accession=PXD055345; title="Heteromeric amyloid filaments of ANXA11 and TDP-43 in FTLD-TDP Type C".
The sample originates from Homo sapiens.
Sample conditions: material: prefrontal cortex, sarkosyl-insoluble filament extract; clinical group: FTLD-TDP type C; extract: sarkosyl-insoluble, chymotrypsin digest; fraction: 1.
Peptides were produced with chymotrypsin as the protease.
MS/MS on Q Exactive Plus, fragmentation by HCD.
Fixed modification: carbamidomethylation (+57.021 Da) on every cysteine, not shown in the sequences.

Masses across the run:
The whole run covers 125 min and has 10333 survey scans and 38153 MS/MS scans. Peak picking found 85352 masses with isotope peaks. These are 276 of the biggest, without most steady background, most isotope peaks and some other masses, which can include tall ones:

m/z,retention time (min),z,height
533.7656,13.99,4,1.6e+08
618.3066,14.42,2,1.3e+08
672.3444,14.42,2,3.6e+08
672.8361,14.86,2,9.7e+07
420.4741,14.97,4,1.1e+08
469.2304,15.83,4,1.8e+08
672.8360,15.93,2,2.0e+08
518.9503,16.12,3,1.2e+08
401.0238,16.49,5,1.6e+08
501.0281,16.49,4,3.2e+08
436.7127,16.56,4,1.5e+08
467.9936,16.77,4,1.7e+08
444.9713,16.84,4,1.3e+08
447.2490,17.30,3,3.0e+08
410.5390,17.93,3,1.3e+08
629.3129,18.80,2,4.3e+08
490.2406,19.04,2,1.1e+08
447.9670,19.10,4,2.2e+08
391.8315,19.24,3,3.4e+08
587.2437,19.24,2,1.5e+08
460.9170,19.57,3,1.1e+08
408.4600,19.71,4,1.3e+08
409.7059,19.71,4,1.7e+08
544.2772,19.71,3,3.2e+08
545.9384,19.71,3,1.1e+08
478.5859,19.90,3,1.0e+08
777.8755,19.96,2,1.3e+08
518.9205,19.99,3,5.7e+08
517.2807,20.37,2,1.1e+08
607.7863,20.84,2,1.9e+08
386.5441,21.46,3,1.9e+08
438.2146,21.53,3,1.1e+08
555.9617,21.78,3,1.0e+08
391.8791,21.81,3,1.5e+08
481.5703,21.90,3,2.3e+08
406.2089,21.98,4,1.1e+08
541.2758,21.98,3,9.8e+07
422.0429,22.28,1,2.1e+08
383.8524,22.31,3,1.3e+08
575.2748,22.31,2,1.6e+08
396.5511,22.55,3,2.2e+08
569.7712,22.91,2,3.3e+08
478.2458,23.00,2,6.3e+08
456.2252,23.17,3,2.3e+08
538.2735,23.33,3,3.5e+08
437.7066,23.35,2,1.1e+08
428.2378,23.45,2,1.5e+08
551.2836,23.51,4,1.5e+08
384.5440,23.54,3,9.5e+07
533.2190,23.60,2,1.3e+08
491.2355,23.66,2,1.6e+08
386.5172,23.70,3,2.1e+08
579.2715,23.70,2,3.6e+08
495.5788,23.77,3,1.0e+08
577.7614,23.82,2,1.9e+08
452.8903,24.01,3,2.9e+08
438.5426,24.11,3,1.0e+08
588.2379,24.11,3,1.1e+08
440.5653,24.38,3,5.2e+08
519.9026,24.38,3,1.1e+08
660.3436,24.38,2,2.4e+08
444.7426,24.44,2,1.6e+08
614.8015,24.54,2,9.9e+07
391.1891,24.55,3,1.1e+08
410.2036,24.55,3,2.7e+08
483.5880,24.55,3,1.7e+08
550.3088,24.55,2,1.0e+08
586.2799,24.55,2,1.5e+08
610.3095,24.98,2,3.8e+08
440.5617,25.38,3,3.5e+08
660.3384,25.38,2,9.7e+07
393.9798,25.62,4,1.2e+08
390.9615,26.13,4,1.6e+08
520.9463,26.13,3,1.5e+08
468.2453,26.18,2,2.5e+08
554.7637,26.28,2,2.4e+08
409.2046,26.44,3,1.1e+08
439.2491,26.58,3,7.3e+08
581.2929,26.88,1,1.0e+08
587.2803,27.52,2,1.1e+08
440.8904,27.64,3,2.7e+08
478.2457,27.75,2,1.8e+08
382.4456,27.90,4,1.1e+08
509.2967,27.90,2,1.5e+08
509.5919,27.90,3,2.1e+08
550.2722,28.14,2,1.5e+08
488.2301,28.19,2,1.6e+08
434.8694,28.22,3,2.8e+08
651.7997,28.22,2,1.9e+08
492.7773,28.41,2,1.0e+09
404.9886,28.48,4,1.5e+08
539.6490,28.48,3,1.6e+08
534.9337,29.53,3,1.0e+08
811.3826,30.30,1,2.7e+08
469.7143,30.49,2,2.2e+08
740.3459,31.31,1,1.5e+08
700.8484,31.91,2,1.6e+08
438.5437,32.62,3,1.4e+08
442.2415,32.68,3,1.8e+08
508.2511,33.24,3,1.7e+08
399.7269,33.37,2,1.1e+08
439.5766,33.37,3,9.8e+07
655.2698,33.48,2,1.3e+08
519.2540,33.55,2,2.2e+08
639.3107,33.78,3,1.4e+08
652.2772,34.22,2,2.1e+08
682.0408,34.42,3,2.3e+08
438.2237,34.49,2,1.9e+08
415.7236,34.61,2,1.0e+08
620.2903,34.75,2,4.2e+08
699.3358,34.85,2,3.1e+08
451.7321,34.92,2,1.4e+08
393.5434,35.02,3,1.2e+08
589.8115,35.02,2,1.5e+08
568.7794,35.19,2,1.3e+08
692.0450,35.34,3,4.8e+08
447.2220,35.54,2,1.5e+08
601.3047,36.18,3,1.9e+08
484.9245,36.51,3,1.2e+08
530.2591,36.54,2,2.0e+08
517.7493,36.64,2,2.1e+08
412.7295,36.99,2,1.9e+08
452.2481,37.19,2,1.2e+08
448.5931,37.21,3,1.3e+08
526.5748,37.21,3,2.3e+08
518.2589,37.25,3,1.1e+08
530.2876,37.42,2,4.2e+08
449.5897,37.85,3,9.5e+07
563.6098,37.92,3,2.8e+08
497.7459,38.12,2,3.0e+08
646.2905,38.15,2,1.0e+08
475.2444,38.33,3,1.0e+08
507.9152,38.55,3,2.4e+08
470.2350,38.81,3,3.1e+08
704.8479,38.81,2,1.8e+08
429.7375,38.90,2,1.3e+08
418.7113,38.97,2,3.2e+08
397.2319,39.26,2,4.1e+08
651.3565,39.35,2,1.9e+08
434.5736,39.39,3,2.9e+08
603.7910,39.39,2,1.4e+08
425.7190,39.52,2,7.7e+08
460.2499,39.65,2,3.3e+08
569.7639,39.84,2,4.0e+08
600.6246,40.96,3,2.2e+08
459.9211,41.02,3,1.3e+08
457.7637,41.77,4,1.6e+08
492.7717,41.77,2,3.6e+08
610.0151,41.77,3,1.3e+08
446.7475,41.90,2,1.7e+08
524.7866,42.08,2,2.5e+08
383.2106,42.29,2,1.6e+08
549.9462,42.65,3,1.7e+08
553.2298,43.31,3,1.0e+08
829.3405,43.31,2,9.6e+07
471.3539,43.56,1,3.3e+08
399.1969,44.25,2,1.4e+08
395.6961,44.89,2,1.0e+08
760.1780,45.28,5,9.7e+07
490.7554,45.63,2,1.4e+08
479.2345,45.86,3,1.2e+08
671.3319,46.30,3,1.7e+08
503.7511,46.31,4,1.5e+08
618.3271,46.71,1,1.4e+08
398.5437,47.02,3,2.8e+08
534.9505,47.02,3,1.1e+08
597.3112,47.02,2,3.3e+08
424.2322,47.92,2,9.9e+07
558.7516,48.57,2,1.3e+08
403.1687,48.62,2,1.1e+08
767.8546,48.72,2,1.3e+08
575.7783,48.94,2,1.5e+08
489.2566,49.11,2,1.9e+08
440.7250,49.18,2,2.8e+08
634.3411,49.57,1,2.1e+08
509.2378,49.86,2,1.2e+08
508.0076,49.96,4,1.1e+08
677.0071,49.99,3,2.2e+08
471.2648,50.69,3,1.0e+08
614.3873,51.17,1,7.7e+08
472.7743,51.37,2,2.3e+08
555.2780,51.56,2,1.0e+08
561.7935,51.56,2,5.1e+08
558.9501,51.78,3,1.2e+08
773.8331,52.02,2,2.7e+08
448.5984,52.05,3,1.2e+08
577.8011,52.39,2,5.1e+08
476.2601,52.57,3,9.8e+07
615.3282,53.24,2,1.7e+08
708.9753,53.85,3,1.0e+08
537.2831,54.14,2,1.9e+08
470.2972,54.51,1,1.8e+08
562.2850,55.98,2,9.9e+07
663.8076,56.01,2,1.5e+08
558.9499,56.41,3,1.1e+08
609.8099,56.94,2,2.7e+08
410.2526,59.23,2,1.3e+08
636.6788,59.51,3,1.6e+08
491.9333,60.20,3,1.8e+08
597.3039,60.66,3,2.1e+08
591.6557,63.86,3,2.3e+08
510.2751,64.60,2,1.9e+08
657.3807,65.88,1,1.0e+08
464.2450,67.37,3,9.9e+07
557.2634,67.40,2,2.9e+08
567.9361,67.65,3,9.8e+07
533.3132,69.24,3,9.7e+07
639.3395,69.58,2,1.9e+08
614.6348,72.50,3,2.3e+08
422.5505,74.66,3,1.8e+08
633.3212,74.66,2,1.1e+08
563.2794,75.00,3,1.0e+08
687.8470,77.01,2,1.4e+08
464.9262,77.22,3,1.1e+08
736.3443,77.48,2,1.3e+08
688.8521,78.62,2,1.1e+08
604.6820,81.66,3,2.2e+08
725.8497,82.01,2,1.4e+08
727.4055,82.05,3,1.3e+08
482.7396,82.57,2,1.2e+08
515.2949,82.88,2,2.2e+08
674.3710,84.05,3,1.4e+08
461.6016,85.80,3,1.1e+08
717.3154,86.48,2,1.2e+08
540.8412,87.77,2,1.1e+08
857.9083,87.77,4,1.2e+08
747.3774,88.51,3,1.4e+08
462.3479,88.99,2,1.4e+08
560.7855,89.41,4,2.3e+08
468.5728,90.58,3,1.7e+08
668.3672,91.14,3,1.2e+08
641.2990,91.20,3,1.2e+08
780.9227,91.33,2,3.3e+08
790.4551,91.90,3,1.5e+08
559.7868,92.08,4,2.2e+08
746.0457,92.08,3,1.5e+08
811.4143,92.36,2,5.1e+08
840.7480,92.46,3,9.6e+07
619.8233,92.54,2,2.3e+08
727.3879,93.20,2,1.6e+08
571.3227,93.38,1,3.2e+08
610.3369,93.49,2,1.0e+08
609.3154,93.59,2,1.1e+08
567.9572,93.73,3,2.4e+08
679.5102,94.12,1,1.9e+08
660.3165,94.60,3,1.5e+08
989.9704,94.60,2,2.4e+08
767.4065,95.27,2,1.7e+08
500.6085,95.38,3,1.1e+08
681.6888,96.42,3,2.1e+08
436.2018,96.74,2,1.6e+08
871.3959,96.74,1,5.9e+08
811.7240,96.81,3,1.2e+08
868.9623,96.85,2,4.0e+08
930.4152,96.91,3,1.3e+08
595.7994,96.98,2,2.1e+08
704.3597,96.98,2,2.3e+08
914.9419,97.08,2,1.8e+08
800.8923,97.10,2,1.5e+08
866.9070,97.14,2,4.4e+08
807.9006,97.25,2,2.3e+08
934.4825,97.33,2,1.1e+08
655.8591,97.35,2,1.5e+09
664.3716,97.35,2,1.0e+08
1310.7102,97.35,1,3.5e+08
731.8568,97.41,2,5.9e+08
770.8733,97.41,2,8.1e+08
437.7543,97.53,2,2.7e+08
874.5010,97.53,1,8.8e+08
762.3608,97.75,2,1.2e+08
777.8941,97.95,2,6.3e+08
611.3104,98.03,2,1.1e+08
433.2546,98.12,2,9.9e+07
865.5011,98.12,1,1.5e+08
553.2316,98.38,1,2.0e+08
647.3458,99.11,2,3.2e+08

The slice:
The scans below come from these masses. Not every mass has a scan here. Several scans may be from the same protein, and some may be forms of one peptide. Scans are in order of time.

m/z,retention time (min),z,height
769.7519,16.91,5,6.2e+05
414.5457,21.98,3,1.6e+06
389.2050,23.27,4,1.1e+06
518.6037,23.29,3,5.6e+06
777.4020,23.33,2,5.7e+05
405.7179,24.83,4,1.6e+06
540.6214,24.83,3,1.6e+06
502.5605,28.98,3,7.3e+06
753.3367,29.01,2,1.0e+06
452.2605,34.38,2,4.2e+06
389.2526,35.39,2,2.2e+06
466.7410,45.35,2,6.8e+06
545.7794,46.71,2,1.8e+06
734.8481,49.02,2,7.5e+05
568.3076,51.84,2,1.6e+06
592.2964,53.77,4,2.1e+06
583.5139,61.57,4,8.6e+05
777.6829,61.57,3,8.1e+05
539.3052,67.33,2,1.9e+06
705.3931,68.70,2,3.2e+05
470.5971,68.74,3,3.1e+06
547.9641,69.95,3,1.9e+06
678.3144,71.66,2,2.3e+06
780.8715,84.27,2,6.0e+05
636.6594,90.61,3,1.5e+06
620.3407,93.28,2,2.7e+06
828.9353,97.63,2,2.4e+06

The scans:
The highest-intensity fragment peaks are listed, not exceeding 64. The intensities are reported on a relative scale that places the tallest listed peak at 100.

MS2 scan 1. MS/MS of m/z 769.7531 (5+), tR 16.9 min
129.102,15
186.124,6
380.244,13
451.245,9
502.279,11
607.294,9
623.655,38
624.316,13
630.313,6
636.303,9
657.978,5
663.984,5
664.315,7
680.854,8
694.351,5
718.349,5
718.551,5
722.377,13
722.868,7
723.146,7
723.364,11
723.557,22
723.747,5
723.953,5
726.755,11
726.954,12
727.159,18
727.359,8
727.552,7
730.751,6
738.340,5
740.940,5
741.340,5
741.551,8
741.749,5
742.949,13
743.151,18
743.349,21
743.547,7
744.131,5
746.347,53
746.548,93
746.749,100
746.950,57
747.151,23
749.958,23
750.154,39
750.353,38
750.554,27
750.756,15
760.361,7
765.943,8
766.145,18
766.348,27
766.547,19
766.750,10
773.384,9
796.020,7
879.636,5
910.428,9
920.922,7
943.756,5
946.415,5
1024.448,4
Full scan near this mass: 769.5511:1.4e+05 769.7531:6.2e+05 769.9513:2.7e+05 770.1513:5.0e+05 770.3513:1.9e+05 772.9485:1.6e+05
Matched peaks: none made
Sequence: no peptide assigned

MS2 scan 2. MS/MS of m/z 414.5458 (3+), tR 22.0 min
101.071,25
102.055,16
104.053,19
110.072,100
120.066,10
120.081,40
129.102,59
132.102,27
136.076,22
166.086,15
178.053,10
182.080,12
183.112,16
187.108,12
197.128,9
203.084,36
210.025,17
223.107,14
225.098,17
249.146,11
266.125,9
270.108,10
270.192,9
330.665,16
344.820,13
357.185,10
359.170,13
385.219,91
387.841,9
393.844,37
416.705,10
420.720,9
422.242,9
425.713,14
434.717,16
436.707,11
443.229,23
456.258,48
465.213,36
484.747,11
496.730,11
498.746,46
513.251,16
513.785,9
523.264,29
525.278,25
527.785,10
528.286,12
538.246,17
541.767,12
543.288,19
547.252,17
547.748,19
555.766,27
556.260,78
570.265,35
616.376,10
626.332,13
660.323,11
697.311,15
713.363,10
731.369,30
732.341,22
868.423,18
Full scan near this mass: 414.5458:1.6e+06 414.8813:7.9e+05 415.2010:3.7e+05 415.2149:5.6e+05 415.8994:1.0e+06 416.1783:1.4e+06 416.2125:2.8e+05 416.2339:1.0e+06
Matched peaks: 132.10 y1; 270.19 b2; 385.22 b3; 456.26 b4; 543.29 b5; 731.37 b7; 868.42 b8; 434.72 b8²⁺; 498.75 b9²⁺; 555.77 b10²⁺; 525.28 b5-H2O; 713.36 b7-H2O; 357.19 b7-H2O²⁺; 425.71 b8-H2O²⁺; 547.25 b10-NH3²⁺; 101.07 imm. Q; 110.07 imm. H
Sequence: RLDASTSHQNL (prob. 99%)
Source protein: Fibronectin type III and SPRY domain-containing protein 1 (FSD1, Q9BTV5)

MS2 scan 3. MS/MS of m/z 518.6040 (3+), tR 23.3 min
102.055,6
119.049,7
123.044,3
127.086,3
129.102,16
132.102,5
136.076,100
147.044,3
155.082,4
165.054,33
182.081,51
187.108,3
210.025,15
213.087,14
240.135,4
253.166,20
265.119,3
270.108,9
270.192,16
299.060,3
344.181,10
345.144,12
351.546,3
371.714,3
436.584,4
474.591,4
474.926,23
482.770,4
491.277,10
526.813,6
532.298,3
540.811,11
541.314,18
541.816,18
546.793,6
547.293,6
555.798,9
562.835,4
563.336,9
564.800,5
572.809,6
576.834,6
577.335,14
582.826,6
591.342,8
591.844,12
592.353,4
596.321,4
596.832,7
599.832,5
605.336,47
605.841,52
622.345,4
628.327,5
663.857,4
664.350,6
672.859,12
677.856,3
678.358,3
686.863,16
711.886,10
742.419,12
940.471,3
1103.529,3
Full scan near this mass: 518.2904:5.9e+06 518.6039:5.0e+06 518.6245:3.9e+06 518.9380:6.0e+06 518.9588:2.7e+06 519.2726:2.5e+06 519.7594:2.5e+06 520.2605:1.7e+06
Matched peaks: 182.08 y1; 345.14 y2; 270.19 b2; 491.28 b8²⁺; 540.81 b9²⁺; 605.34 b10²⁺; 686.86 b11²⁺; 253.17 b2-NH3; 127.09 b2-NH3²⁺; 532.30 b9-NH3²⁺; 596.32 b10-H2O²⁺; 677.86 b11-H2O²⁺; 102.06 imm. E; 136.08 imm. Y; 605.84 b10²⁺+i; 678.36 b11-H2O²⁺+i
Sequence: LRPKEKNDVEYY (prob. 90%)
Source protein: Ubiquitin carboxyl-terminal hydrolase CYLD (CYLD, Q9NQC7)

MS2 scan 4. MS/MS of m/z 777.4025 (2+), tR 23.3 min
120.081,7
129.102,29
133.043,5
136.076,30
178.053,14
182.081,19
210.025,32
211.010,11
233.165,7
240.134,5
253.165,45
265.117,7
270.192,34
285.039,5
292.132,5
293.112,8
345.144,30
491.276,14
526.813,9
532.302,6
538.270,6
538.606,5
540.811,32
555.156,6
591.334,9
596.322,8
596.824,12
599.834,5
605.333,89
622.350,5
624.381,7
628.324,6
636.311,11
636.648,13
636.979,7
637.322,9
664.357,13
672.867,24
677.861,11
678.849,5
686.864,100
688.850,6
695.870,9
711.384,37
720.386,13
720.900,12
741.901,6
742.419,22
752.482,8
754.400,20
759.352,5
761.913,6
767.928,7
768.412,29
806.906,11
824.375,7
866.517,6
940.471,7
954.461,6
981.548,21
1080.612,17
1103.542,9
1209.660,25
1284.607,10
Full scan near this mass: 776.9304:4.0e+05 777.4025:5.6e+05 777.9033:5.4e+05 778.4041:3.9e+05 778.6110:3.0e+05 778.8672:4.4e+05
The same neutral mass as scan 3, in a different charge state and at about the same time. Recurring here: scan 3's b2, b8²⁺, b9²⁺, b10²⁺, b11²⁺, y1 and y2.
Matched peaks: 182.08 y1; 345.14 y2; 1284.61 y10; 270.19 b2; 624.38 b5; 752.48 b6; 866.52 b7; 981.55 b8; 491.28 b8²⁺; 1080.61 b9; 540.81 b9²⁺; 1209.66 b10; 605.33 b10²⁺; 686.86 b11²⁺; 253.17 b2-NH3; 532.30 b9-NH3²⁺; 596.32 b10-H2O²⁺; 596.82 b10-NH3²⁺; 677.86 b11-H2O²⁺; 265.12 internal-EY-CO; 293.11 internal-EY; 136.08 imm. Y
Sequence: LRPKEKNDVEYY (prob. 99%)
Source protein: Ubiquitin carboxyl-terminal hydrolase CYLD (CYLD, Q9NQC7)

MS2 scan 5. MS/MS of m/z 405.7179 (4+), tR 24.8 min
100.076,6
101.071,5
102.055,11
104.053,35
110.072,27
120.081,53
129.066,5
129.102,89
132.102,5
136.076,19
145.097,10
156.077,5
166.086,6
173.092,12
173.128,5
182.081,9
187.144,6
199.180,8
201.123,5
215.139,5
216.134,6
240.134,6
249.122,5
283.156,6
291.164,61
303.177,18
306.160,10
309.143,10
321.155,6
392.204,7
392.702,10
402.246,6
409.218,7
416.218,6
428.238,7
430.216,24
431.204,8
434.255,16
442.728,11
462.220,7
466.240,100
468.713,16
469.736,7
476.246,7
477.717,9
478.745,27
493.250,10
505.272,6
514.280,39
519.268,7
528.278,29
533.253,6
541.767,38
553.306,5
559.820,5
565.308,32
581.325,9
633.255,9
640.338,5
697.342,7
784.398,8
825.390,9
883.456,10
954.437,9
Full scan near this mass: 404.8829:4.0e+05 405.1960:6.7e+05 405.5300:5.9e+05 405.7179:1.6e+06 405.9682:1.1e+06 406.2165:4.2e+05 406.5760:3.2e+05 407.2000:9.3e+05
Matched peaks: 182.08 y1; 409.22 y3; 466.24 y4; 565.31 y5; 283.16 y5²⁺; 173.09 b2; 430.22 b8²⁺; 478.75 b9²⁺; 528.28 b10²⁺; 321.16 y2-NH3; 469.74 b9-H2O²⁺; 519.27 b10-H2O²⁺; 145.10 a2; 102.06 imm. E; 136.08 imm. Y
Sequence: ATSKDAREPVVGARY (prob. 99%)
Source protein: Chitinase domain-containing protein 1 (CHID1, Q9BWS9)

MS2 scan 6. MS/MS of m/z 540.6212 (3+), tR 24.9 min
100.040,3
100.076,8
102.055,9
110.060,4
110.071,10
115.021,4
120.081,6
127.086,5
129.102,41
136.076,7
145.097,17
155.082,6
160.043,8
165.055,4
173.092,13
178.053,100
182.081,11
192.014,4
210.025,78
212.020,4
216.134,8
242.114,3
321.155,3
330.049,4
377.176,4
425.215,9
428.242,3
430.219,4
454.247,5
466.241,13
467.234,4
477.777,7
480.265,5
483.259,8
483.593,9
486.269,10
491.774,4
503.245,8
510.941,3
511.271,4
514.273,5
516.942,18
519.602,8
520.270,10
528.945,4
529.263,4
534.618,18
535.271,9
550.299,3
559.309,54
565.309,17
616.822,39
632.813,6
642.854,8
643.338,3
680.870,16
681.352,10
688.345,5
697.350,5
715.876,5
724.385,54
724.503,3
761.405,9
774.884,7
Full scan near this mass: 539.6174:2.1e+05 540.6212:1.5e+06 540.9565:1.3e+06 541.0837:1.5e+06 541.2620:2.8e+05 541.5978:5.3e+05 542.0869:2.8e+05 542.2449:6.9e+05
Same neutral mass as scan 5, at another charge and at about the same time. Shared peaks include that scan's b2, b8²⁺, y1, y4 and y5.
Matched peaks: 182.08 y1; 466.24 y4; 565.31 y5; 559.31 y10²⁺; 616.82 y11²⁺; 680.87 y12²⁺; 454.25 y12³⁺; 724.39 y13²⁺; 483.26 y13³⁺; 516.94 y14³⁺; 173.09 b2; 503.25 b5; 430.22 b8²⁺; 321.16 y2-NH3; 550.30 y10-H2O²⁺; 715.88 y13-NH3²⁺; 155.08 b2-H2O; 242.11 b3-H2O; 145.10 a2; 534.62 prec-H2O³⁺; 102.06 imm. E; 136.08 imm. Y; 483.59 y13³⁺+i
Sequence: ATSKDAREPVVGARY (prob. 99%)
Source protein: Chitinase domain-containing protein 1 (CHID1, Q9BWS9)

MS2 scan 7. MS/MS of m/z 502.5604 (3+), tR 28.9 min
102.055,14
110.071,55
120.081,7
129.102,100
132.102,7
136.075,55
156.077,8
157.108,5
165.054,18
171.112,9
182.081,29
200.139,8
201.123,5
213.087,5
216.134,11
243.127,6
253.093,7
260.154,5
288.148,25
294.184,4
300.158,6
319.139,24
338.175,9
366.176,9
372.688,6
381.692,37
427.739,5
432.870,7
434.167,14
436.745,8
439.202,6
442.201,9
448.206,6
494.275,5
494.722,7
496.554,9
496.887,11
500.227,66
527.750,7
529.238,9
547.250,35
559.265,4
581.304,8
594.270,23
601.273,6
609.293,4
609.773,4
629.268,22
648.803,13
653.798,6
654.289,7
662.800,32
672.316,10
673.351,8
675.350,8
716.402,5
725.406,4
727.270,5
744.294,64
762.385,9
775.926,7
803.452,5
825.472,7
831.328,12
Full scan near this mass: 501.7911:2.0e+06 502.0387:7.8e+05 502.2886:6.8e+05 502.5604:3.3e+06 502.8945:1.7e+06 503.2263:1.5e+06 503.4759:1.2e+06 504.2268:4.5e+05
Matched peaks: 182.08 y1; 319.14 y2; 434.17 y3; 547.25 y4; 675.35 y5; 338.18 y5²⁺; 381.69 y6²⁺; 439.20 y7²⁺; 288.15 b2; 500.23 b4; 629.27 b5; 744.29 b6; 831.33 b7; 594.27 b10²⁺; 662.80 b11²⁺; 529.24 y4-H2O; 372.69 y6-H2O²⁺; 494.72 y8-H2O²⁺; 727.27 b6-NH3; 527.75 b9-H2O²⁺; 653.80 b11-H2O²⁺; 654.29 b11-NH3²⁺; 260.15 a2; 601.27 a5; 496.55 prec-H2O³⁺; 496.89 prec-NH3³⁺; 213.09 internal-PD; 216.13 internal-SK; 253.09 internal-DH; 366.18 internal-IDH; 102.06 imm. E; 110.07 imm. H; 136.08 imm. Y
Sequence: RMPDEDSKIDHY (prob. 99%)
Source protein: Fibronectin type III and SPRY domain-containing protein 1 (FSD1, Q9BTV5)

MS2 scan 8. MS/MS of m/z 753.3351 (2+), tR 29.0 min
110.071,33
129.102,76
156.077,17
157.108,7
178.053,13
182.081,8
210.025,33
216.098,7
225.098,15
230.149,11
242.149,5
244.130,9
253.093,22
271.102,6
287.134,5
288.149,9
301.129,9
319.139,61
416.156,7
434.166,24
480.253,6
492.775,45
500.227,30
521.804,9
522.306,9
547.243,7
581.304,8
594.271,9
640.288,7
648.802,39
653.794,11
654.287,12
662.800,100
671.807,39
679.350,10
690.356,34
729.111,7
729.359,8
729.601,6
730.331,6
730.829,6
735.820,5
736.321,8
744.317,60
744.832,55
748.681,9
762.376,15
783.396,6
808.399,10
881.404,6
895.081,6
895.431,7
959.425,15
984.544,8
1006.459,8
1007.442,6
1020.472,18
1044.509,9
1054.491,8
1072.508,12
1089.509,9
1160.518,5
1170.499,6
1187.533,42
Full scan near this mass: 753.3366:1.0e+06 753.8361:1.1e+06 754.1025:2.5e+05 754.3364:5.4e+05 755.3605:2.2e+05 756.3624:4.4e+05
The same neutral mass as scan 7, at another charge and at about the same time. Recurring here: that scan's b2, b4, b10²⁺, b11²⁺, y1, y2 and y3.
Matched peaks: 182.08 y1; 319.14 y2; 434.17 y3; 762.38 y6; 288.15 b2; 500.23 b4; 959.43 b8; 1072.51 b9; 1187.53 b10; 594.27 b10²⁺; 662.80 b11²⁺; 301.13 y2-H2O; 416.16 y3-H2O; 1054.49 b9-H2O; 1170.50 b10-NH3; 653.79 b11-H2O²⁺; 654.29 b11-NH3²⁺; 1044.51 a9; 225.10 internal-DH-CO; 253.09 internal-DH; 110.07 imm. H
Sequence: RMPDEDSKIDHY (prob. 99%)
Source protein: Fibronectin type III and SPRY domain-containing protein 1 (FSD1, Q9BTV5)

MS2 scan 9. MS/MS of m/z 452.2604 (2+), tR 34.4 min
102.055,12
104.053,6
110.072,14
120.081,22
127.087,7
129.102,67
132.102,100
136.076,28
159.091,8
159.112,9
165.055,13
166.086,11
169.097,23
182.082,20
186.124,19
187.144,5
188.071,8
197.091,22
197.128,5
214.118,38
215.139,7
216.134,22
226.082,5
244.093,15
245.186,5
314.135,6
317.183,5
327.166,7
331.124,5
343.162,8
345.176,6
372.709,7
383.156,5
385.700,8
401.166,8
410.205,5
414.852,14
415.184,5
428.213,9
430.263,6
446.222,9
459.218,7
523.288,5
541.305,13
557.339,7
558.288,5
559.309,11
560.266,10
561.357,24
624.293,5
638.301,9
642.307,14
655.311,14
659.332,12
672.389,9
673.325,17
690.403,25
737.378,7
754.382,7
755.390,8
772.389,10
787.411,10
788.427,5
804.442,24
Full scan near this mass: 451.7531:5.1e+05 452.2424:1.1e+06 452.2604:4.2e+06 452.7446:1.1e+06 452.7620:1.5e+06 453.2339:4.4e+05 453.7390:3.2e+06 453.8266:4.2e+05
Matched peaks: 132.10 y1; 245.19 y2; 561.36 y5; 690.40 y6; 804.44 y7; 214.12 b2; 343.16 b3; 558.29 b5; 659.33 b6; 672.39 y6-H2O; 787.41 y7-NH3; 197.09 b2-NH3; 642.31 b6-NH3; 755.39 b7-NH3; 186.12 a2; 317.18 internal-SKT; 327.17 internal-ESK-H2O; 331.12 internal-NES; 345.18 internal-ESK; 430.26 internal-SKTI; 446.22 internal-ESKT; 459.22 internal-NESK; 102.06 imm. E
Sequence: VNESKTIL (prob. 99%)
Source protein: Serine/threonine-protein kinase PRP4 homolog (PRP4K, Q13523)

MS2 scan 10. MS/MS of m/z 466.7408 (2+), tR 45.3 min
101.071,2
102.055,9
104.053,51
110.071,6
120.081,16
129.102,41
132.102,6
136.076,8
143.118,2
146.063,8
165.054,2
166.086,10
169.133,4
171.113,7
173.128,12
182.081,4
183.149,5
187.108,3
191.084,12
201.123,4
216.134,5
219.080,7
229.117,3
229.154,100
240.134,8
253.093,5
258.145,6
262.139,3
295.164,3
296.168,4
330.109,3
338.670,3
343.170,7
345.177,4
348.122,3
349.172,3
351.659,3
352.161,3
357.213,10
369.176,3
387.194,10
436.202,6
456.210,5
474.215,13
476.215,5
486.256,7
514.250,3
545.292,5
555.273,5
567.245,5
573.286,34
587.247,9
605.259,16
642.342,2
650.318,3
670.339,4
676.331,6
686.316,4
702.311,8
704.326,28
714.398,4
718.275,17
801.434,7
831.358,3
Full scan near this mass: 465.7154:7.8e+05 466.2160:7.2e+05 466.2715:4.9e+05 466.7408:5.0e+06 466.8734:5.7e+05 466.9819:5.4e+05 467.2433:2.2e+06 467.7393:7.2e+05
Matched peaks: 132.10 y1; 229.15 y2; 714.40 y6; 801.43 y7; 219.08 b2; 348.12 b3; 476.22 b4; 605.26 b5; 704.33 b6; 330.11 b3-H2O; 587.25 b5-H2O; 686.32 b6-H2O; 191.08 a2; 676.33 a6; 201.12 internal-EV-CO; 229.12 internal-EV; 240.13 internal-EK-H2O; 258.15 internal-EK; 345.18 internal-SEK; 357.21 internal-KEV; 474.22 internal-SEKE; 486.26 internal-EKEV; 102.06 imm. E; 104.05 imm. M
Sequence: MSEKEVPL (prob. 99%)
Source protein: Acyl-coenzyme A thioesterase 9, mitochondrial (ACOT9, Q9Y305)

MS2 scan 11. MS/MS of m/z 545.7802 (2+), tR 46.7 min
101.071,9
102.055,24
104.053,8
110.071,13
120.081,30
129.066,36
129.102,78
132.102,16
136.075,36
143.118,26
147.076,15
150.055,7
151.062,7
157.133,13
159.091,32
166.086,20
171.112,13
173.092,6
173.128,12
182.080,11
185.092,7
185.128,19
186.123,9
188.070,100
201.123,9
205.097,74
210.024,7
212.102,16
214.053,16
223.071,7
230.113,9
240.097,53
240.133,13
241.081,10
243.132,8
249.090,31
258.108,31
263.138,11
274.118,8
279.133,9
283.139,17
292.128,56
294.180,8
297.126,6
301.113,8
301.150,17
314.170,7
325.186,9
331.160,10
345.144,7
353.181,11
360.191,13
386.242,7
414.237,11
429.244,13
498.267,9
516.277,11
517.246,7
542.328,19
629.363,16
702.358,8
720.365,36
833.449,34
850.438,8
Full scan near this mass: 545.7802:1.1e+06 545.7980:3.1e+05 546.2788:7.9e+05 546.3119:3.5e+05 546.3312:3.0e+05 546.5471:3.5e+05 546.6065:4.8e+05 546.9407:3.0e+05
Matched peaks: 205.10 y1; 292.13 y2; 720.37 y7; 833.45 y8; 258.11 b2; 274.12 y2-H2O; 702.36 y7-H2O; 240.10 b2-H2O; 241.08 b2-NH3; 353.18 b3-H2O; 102.06 a1; 230.11 a2; 331.16 internal-TAAS; 101.07 imm. Q; 159.09 imm. W
Sequence: EQLGKTAASW (prob. 90%)
Source protein: Fibronectin type III and SPRY domain-containing protein 1 (FSD1, Q9BTV5)

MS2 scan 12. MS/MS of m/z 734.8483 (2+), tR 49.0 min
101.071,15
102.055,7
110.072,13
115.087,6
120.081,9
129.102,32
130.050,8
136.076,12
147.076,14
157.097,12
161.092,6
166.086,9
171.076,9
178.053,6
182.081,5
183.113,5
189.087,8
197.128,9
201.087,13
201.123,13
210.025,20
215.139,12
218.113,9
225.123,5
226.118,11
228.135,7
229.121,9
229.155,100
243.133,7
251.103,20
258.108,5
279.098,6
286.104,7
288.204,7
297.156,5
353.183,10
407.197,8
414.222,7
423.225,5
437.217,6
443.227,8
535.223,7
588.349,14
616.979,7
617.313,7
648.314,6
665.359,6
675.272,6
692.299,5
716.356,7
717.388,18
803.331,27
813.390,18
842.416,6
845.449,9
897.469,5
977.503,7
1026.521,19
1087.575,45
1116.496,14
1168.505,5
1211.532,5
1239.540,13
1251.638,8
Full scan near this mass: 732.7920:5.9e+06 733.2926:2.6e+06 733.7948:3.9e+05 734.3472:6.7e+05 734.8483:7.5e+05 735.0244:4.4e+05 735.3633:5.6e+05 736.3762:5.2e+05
Matched peaks: 229.16 y2; 665.36 y7; 279.10 b2; 675.27 b6; 803.33 b7; 1168.51 b11; 1239.54 b12; 251.10 a2; 437.22 internal-PGPNA; 101.07 imm. Q; 110.07 imm. H; 136.08 imm. Y
Sequence: DYSTAHQPGPNAPL at M+1 (prob. 85%); or none of these (prob. 15%)
Source protein: Chitinase domain-containing protein 1 (CHID1, Q9BWS9)

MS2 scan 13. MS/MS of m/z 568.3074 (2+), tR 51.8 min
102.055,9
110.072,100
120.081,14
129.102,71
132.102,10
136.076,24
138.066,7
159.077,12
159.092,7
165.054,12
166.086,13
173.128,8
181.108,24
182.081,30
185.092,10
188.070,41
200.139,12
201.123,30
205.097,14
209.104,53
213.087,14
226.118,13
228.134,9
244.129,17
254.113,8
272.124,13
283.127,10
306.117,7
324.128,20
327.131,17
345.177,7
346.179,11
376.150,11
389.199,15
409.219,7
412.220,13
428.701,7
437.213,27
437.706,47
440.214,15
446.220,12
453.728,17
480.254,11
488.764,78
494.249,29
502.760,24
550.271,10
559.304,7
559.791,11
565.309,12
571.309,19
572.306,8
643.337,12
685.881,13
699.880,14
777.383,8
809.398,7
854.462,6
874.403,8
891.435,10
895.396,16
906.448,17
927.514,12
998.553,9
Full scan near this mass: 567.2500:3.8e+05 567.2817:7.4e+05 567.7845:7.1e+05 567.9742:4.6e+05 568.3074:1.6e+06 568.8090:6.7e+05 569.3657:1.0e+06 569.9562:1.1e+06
Matched peaks: 132.10 y1; 571.31 y5; 927.51 y8; 998.55 y9; 209.10 b2; 324.13 b3; 437.21 b4; 565.31 b5; 777.38 b7; 389.20 b7²⁺; 891.44 b8; 446.22 b8²⁺; 502.76 b9²⁺; 306.12 b3-H2O; 874.40 b8-NH3; 437.71 b8-NH3²⁺; 494.25 b9-NH3²⁺; 181.11 a2; 409.22 a4; 559.30 prec-H2O²⁺; 559.79 prec-NH3²⁺; 185.09 internal-PD-CO; 200.14 internal-NI-CO; 213.09 internal-PD; 228.13 internal-NI; 327.13 internal-PDN; 440.21 internal-PDNI; 110.07 imm. H
Sequence: HADIKPDNIL (prob. 99%)
Source protein: Serine/threonine-protein kinase PRP4 homolog (PRP4K, Q13523)

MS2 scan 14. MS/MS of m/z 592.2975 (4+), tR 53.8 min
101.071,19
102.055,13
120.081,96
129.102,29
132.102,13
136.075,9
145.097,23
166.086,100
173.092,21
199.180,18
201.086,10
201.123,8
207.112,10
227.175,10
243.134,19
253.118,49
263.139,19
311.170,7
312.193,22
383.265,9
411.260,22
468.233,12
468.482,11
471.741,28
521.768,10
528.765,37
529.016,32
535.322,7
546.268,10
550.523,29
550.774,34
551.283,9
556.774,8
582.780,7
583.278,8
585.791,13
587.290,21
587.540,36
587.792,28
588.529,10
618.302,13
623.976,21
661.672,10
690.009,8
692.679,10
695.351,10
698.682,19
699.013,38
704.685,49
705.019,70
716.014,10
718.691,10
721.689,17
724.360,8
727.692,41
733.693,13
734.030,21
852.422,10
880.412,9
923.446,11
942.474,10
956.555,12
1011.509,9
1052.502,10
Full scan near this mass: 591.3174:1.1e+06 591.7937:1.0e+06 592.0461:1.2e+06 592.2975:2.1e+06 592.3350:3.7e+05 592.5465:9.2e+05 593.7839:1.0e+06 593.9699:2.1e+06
Matched peaks: none made
Sequence: none found

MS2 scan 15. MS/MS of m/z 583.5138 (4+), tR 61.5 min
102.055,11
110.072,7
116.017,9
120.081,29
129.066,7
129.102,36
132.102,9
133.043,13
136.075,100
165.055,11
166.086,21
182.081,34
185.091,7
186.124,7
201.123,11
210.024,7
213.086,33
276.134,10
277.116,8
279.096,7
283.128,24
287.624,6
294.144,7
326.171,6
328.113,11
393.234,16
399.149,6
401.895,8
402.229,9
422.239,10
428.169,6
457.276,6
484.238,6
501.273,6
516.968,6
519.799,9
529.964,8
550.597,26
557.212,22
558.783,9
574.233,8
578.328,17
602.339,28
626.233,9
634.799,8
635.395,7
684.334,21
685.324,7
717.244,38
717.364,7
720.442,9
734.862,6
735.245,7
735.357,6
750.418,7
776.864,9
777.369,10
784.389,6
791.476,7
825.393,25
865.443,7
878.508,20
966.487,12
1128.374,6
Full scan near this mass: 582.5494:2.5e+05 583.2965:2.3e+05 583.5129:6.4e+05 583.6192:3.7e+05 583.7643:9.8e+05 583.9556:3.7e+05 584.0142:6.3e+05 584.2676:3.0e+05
Matched peaks: 166.09 y1; 294.14 y2; 422.24 y3; 720.44 y6; 791.48 y7; 878.51 y8; 602.34 y11²⁺; 401.90 y11³⁺; 717.36 y13²⁺; 1128.37 b8; 276.13 y2-H2O; 277.12 y2-NH3; 428.17 b3-H2O; 557.21 b4-H2O; 717.24 b5-H2O; 102.06 a1; 326.17 internal-PDI; 328.11 internal-DDP; 484.24 internal-PDISA; 120.08 imm. F; 133.04 imm. C(cam); 136.08 imm. Y; 402.23 y11³⁺+i
Sequence: ECRECYDDPDISAGKIKQF (prob. 99%)
Source protein: Ubiquitin carboxyl-terminal hydrolase CYLD (CYLD, Q9NQC7)

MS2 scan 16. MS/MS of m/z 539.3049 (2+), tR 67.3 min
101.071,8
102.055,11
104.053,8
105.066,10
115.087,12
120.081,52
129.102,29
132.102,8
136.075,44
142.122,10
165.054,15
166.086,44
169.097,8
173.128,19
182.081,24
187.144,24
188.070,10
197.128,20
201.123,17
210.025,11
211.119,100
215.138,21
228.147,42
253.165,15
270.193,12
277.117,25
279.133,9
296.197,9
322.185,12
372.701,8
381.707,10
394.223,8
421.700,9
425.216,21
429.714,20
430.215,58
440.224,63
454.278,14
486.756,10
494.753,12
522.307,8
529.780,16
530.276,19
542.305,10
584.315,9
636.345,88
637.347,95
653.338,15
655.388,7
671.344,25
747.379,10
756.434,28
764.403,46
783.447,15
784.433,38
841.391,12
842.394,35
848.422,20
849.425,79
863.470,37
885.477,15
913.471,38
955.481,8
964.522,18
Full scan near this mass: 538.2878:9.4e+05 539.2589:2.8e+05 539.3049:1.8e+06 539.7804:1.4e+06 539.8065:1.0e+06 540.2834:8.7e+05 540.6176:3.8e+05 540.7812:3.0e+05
Matched peaks: 166.09 y1; 322.19 y2; 522.31 y4; 636.35 y5; 764.40 y6; 863.47 y7; 964.52 y8; 215.14 b2; 747.38 y6-NH3; 197.13 b2-H2O; 296.20 b3-H2O; 187.14 a2; 101.07 imm. Q; 120.08 imm. F
Sequence: LTVQNTVRF (prob. 99%)
Source protein: Acyl-coenzyme A thioesterase 9, mitochondrial (ACOT9, Q9Y305)

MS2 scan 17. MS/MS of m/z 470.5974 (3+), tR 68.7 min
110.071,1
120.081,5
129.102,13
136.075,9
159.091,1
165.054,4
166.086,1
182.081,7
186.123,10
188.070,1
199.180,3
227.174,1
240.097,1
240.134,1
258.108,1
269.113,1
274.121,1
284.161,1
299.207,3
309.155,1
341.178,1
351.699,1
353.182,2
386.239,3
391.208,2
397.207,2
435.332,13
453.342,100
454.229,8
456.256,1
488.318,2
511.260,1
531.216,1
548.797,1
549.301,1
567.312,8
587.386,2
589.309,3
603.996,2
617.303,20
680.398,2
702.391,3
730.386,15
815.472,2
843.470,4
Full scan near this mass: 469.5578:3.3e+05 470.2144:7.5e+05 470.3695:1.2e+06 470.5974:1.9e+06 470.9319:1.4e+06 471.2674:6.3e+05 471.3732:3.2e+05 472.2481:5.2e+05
Matched peaks: 182.08 y1; 269.11 y2; 397.21 y3; 454.23 y4; 567.31 y5; 284.16 y5²⁺; 680.40 y6; 391.21 b3; 617.30 b5; 309.16 b5²⁺; 730.39 b6; 843.47 b7; 549.30 y5-H2O; 589.31 a5; 702.39 a6; 815.47 a7; 299.21 internal-IGK; 386.24 internal-IGKS; 136.08 imm. Y
Sequence: YRAPEIIIGKSY (prob. 99%)
Source protein: Serine/threonine-protein kinase PRP4 homolog (PRP4K, Q13523)

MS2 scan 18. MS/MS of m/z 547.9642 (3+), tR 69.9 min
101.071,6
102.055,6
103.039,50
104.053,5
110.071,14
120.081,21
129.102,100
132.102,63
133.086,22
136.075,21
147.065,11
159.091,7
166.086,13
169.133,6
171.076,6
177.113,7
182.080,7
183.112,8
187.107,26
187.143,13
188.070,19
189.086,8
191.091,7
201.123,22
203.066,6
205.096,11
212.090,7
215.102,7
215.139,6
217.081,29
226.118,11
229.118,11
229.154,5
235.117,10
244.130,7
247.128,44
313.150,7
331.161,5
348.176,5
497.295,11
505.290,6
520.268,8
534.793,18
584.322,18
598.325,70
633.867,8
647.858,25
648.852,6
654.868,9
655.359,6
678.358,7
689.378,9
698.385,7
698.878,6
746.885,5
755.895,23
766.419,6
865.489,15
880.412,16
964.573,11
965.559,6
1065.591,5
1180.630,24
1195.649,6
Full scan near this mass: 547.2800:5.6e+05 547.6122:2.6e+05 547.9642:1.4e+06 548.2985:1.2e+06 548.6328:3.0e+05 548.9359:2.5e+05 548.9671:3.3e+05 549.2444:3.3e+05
Matched peaks: 132.10 y1; 247.13 y2; 348.18 y3; 203.07 b2; 331.16 b3; 166.09 b3²⁺; 1195.65 b11; 598.33 b11²⁺; 647.86 b12²⁺; 698.39 b13²⁺; 755.90 b14²⁺; 229.12 y2-H2O; 313.15 b3-H2O; 689.38 b13-H2O²⁺; 746.89 b14-H2O²⁺; 101.07 imm. Q
Sequence: SDKPVQDRGLVVTDL (prob. 90%)
Source protein: Chitinase domain-containing protein 1 (CHID1, Q9BWS9)

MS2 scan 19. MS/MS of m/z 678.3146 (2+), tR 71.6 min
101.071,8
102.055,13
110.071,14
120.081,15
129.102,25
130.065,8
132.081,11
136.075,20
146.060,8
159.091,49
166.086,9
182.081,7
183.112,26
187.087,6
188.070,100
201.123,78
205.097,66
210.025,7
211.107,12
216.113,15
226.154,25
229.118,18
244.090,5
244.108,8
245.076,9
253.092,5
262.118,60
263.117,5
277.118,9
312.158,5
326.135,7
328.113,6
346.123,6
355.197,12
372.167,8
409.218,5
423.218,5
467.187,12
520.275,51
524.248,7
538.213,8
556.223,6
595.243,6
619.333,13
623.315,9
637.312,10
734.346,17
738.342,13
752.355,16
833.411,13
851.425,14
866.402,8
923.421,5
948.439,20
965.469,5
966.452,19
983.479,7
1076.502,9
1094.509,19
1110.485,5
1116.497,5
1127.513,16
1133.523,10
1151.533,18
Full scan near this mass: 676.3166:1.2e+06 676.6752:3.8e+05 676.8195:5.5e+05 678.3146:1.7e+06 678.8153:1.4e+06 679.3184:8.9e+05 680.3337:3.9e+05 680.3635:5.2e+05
Matched peaks: 205.10 y1; 262.12 y2; 1127.51 y10; 229.12 b2; 752.36 b7; 851.43 b8; 966.45 b9; 1094.51 b10; 1151.53 b11; 187.09 y1-H2O; 244.11 y2-H2O; 372.17 y3-H2O; 1110.49 y10-NH3; 211.11 b2-H2O; 312.16 b3-H2O; 734.35 b7-H2O; 833.41 b8-H2O; 948.44 b9-H2O; 1076.50 b10-H2O; 1133.52 b11-H2O; 102.06 a1; 201.12 a2; 244.09 internal-DQ; 253.09 internal-HD; 409.22 internal-TGLH; 467.19 internal-HDVD; 101.07 imm. Q; 110.07 imm. H; 159.09 imm. W
Sequence: EVTGLHDVDQGW (prob. 99%)
Source protein: Chitinase domain-containing protein 1 (CHID1, Q9BWS9)

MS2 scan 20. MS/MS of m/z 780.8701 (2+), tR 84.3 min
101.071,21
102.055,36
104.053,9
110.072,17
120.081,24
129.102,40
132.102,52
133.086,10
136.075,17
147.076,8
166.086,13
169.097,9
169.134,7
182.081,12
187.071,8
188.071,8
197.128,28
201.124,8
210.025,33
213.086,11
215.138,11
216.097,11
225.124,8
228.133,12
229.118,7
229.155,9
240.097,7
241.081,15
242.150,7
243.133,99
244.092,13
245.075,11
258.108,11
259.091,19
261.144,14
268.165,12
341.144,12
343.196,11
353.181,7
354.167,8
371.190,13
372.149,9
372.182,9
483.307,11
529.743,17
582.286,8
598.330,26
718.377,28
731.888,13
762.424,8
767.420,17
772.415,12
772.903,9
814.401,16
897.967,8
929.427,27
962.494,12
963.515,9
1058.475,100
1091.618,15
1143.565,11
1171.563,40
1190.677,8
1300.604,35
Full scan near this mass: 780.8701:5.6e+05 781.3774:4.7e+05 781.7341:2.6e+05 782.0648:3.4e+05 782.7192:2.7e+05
Matched peaks: 132.10 y1; 261.14 y2; 483.31 b4; 598.33 b5; 814.40 b7; 929.43 b8; 1058.48 b9; 529.74 b9²⁺; 1171.56 b10; 1300.60 b11; 243.13 y2-H2O; 372.18 y3-H2O; 1143.57 a10; 102.06 imm. E
Sequence: RNVLDSEDEIEEL (prob. 99%)
Source protein: Chitinase domain-containing protein 1 (CHID1, Q9BWS9)

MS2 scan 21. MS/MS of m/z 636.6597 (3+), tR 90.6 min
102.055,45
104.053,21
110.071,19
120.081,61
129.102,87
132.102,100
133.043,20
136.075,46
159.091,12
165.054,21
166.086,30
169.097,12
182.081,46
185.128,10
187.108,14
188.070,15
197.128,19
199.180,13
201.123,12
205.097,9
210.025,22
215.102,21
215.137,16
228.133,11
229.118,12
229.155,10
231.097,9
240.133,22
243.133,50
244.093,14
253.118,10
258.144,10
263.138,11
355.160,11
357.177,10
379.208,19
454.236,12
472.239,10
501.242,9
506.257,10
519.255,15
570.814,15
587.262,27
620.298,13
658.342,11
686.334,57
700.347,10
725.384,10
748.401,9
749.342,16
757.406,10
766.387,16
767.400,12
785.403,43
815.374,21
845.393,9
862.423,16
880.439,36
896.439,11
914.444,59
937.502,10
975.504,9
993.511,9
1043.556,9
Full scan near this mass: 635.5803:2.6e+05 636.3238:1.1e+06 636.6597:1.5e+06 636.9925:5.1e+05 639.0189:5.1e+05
Matched peaks: 132.10 y1; 880.44 y7; 215.10 b2; 472.24 b4; 587.26 b5; 686.33 b6; 785.40 b7; 914.44 b8; 243.13 y2-H2O; 862.42 y7-H2O; 975.50 y8-H2O; 896.44 b8-H2O; 187.11 a2; 658.34 a6; 757.41 a7; 201.12 internal-VE-CO; 228.13 internal-IN; 229.12 internal-VE; 231.10 internal-TE; 240.13 internal-EK-H2O; 244.09 internal-NE; 258.14 internal-EK; 357.18 internal-EIN; 506.26 internal-EKFT; 519.26 internal-NEKF; 102.06 imm. E; 120.08 imm. F
Sequence: VDEKDVVEINEKFTEL at M+1 (prob. 99%)
Source protein: Ubiquitin carboxyl-terminal hydrolase CYLD (CYLD, Q9NQC7)

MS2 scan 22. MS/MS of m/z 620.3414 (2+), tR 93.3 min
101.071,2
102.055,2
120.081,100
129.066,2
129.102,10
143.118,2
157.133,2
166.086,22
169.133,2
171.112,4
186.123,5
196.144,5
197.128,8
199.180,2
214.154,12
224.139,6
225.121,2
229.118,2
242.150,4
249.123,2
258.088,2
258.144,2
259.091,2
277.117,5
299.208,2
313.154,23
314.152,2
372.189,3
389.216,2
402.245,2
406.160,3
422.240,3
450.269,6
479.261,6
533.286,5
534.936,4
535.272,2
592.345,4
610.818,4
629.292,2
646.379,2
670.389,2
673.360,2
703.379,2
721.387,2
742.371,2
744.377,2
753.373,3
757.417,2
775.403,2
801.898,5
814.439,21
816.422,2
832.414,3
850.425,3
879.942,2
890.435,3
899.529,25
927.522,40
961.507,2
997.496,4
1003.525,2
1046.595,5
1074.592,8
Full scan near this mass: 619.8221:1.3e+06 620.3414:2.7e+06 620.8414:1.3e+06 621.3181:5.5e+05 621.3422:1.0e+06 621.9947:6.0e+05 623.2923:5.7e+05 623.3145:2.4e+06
Matched peaks: 166.09 y1; 313.15 y2; 670.39 b6; 757.42 b7; 814.44 b8; 927.52 b9; 1074.59 b10; 157.13 a2; 899.53 a9; 1046.60 a10; 143.12 internal-GI-CO; 171.11 internal-GI; 258.14 internal-SGI; 102.06 imm. E; 120.08 imm. F
Sequence: LAERTVSGIFF (prob. 99%)
Source protein: Ubiquitin carboxyl-terminal hydrolase CYLD (CYLD, Q9NQC7)
Apparently also in the isolation window: QLFEELGKGAF, charge 2, m/z 619.82; its peaks: 242.15 b2; 389.22 b3; 422.24 y4; 479.26 y5; 592.35 y6; 721.39 y7; 850.43 y8; 997.50 y9

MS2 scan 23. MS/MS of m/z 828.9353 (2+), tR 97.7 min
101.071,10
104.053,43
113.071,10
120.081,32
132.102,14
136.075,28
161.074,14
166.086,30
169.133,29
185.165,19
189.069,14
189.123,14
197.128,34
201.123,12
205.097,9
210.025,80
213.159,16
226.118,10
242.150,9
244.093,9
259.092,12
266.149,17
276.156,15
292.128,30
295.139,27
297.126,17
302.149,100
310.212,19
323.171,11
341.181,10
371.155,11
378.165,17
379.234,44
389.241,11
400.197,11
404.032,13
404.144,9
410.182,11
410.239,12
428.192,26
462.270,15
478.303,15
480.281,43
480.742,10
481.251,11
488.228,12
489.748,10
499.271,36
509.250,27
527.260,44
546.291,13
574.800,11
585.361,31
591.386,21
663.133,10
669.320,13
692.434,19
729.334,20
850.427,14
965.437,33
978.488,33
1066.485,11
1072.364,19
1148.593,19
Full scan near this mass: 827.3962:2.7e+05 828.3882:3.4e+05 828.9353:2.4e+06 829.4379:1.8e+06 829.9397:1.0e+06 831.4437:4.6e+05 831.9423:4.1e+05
Matched peaks: 166.09 y1; 297.13 y2; 965.44 y9; 1066.49 y10; 213.16 b2; 310.21 b3; 478.30 b5; 591.39 b6; 692.43 b7; 185.17 a2; 266.15 internal-PPA; 371.16 internal-PGTD; 379.23 internal-IPPA; 480.28 internal-PPAIT; 101.07 imm. Q; 104.05 imm. M; 120.08 imm. F
Sequence: VIPPAITPGTDQLGMF (prob. 90%)
Source protein: Chitinase domain-containing protein 1 (CHID1, Q9BWS9)

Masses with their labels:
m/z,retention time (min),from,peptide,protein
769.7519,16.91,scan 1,unknown,-
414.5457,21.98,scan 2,RLDASTSHQNL,FSD1
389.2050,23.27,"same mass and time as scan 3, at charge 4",LRPKEKNDVEYY,CYLD
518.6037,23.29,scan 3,LRPKEKNDVEYY,CYLD
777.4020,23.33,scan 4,LRPKEKNDVEYY,CYLD
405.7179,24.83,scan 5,ATSKDAREPVVGARY,CHID1
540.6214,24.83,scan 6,ATSKDAREPVVGARY,CHID1
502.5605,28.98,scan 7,RMPDEDSKIDHY,FSD1
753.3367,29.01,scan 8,RMPDEDSKIDHY,FSD1
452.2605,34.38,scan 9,VNESKTIL,PRP4K
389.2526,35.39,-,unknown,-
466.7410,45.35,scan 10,MSEKEVPL,ACOT9
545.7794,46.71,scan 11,EQLGKTAASW,FSD1
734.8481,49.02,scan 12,DYSTAHQPGPNAPL at M+1,CHID1
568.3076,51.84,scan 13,HADIKPDNIL,PRP4K
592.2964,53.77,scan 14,unknown,-
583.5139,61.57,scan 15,ECRECYDDPDISAGKIKQF,CYLD
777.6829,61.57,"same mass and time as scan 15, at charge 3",ECRECYDDPDISAGKIKQF,CYLD
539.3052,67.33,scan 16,LTVQNTVRF,ACOT9
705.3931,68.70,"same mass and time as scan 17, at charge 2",YRAPEIIIGKSY,PRP4K
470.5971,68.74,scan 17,YRAPEIIIGKSY,PRP4K
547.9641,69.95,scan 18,SDKPVQDRGLVVTDL,CHID1
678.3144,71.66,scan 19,EVTGLHDVDQGW,CHID1
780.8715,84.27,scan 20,RNVLDSEDEIEEL,CHID1
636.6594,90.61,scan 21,VDEKDVVEINEKFTEL at M+1,CYLD
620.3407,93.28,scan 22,LAERTVSGIFF,CYLD
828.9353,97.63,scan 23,VIPPAITPGTDQLGMF,CHID1

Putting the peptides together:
- Scans 2, 7, 8 and 11: 3 peptides of Fibronectin type III and SPRY domain-containing protein 1 (FSD1, Q9BTV5). These scans cover residues 187-198, 271-281 and 382-391 of its 496 residues.
- Scans 3, 4, 15, 21 and 22: 4 peptides of Ubiquitin carboxyl-terminal hydrolase CYLD (CYLD, Q9NQC7). These scans cover residues 84-99, 153-163, 622-633 and 798-816 of its 956 residues.
- Scans 5, 6, 12, 18, 19, 20 and 23: 6 peptides of Chitinase domain-containing protein 1 (CHID1, Q9BWS9). These scans cover residues 41-55, 122-133, 161-173, 226-241, 262-275 and 307-321 of its 393 residues.
- Scans 9, 13 and 17: 3 peptides of Serine/threonine-protein kinase PRP4 homolog (PRP4K, Q13523). These scans cover residues 813-830 and 855-866 of its 1007 residues.
- Scans 10 and 16: 2 peptides of Acyl-coenzyme A thioesterase 9, mitochondrial (ACOT9, Q9Y305). These scans cover residues 105-113 and 396-403 of its 439 residues.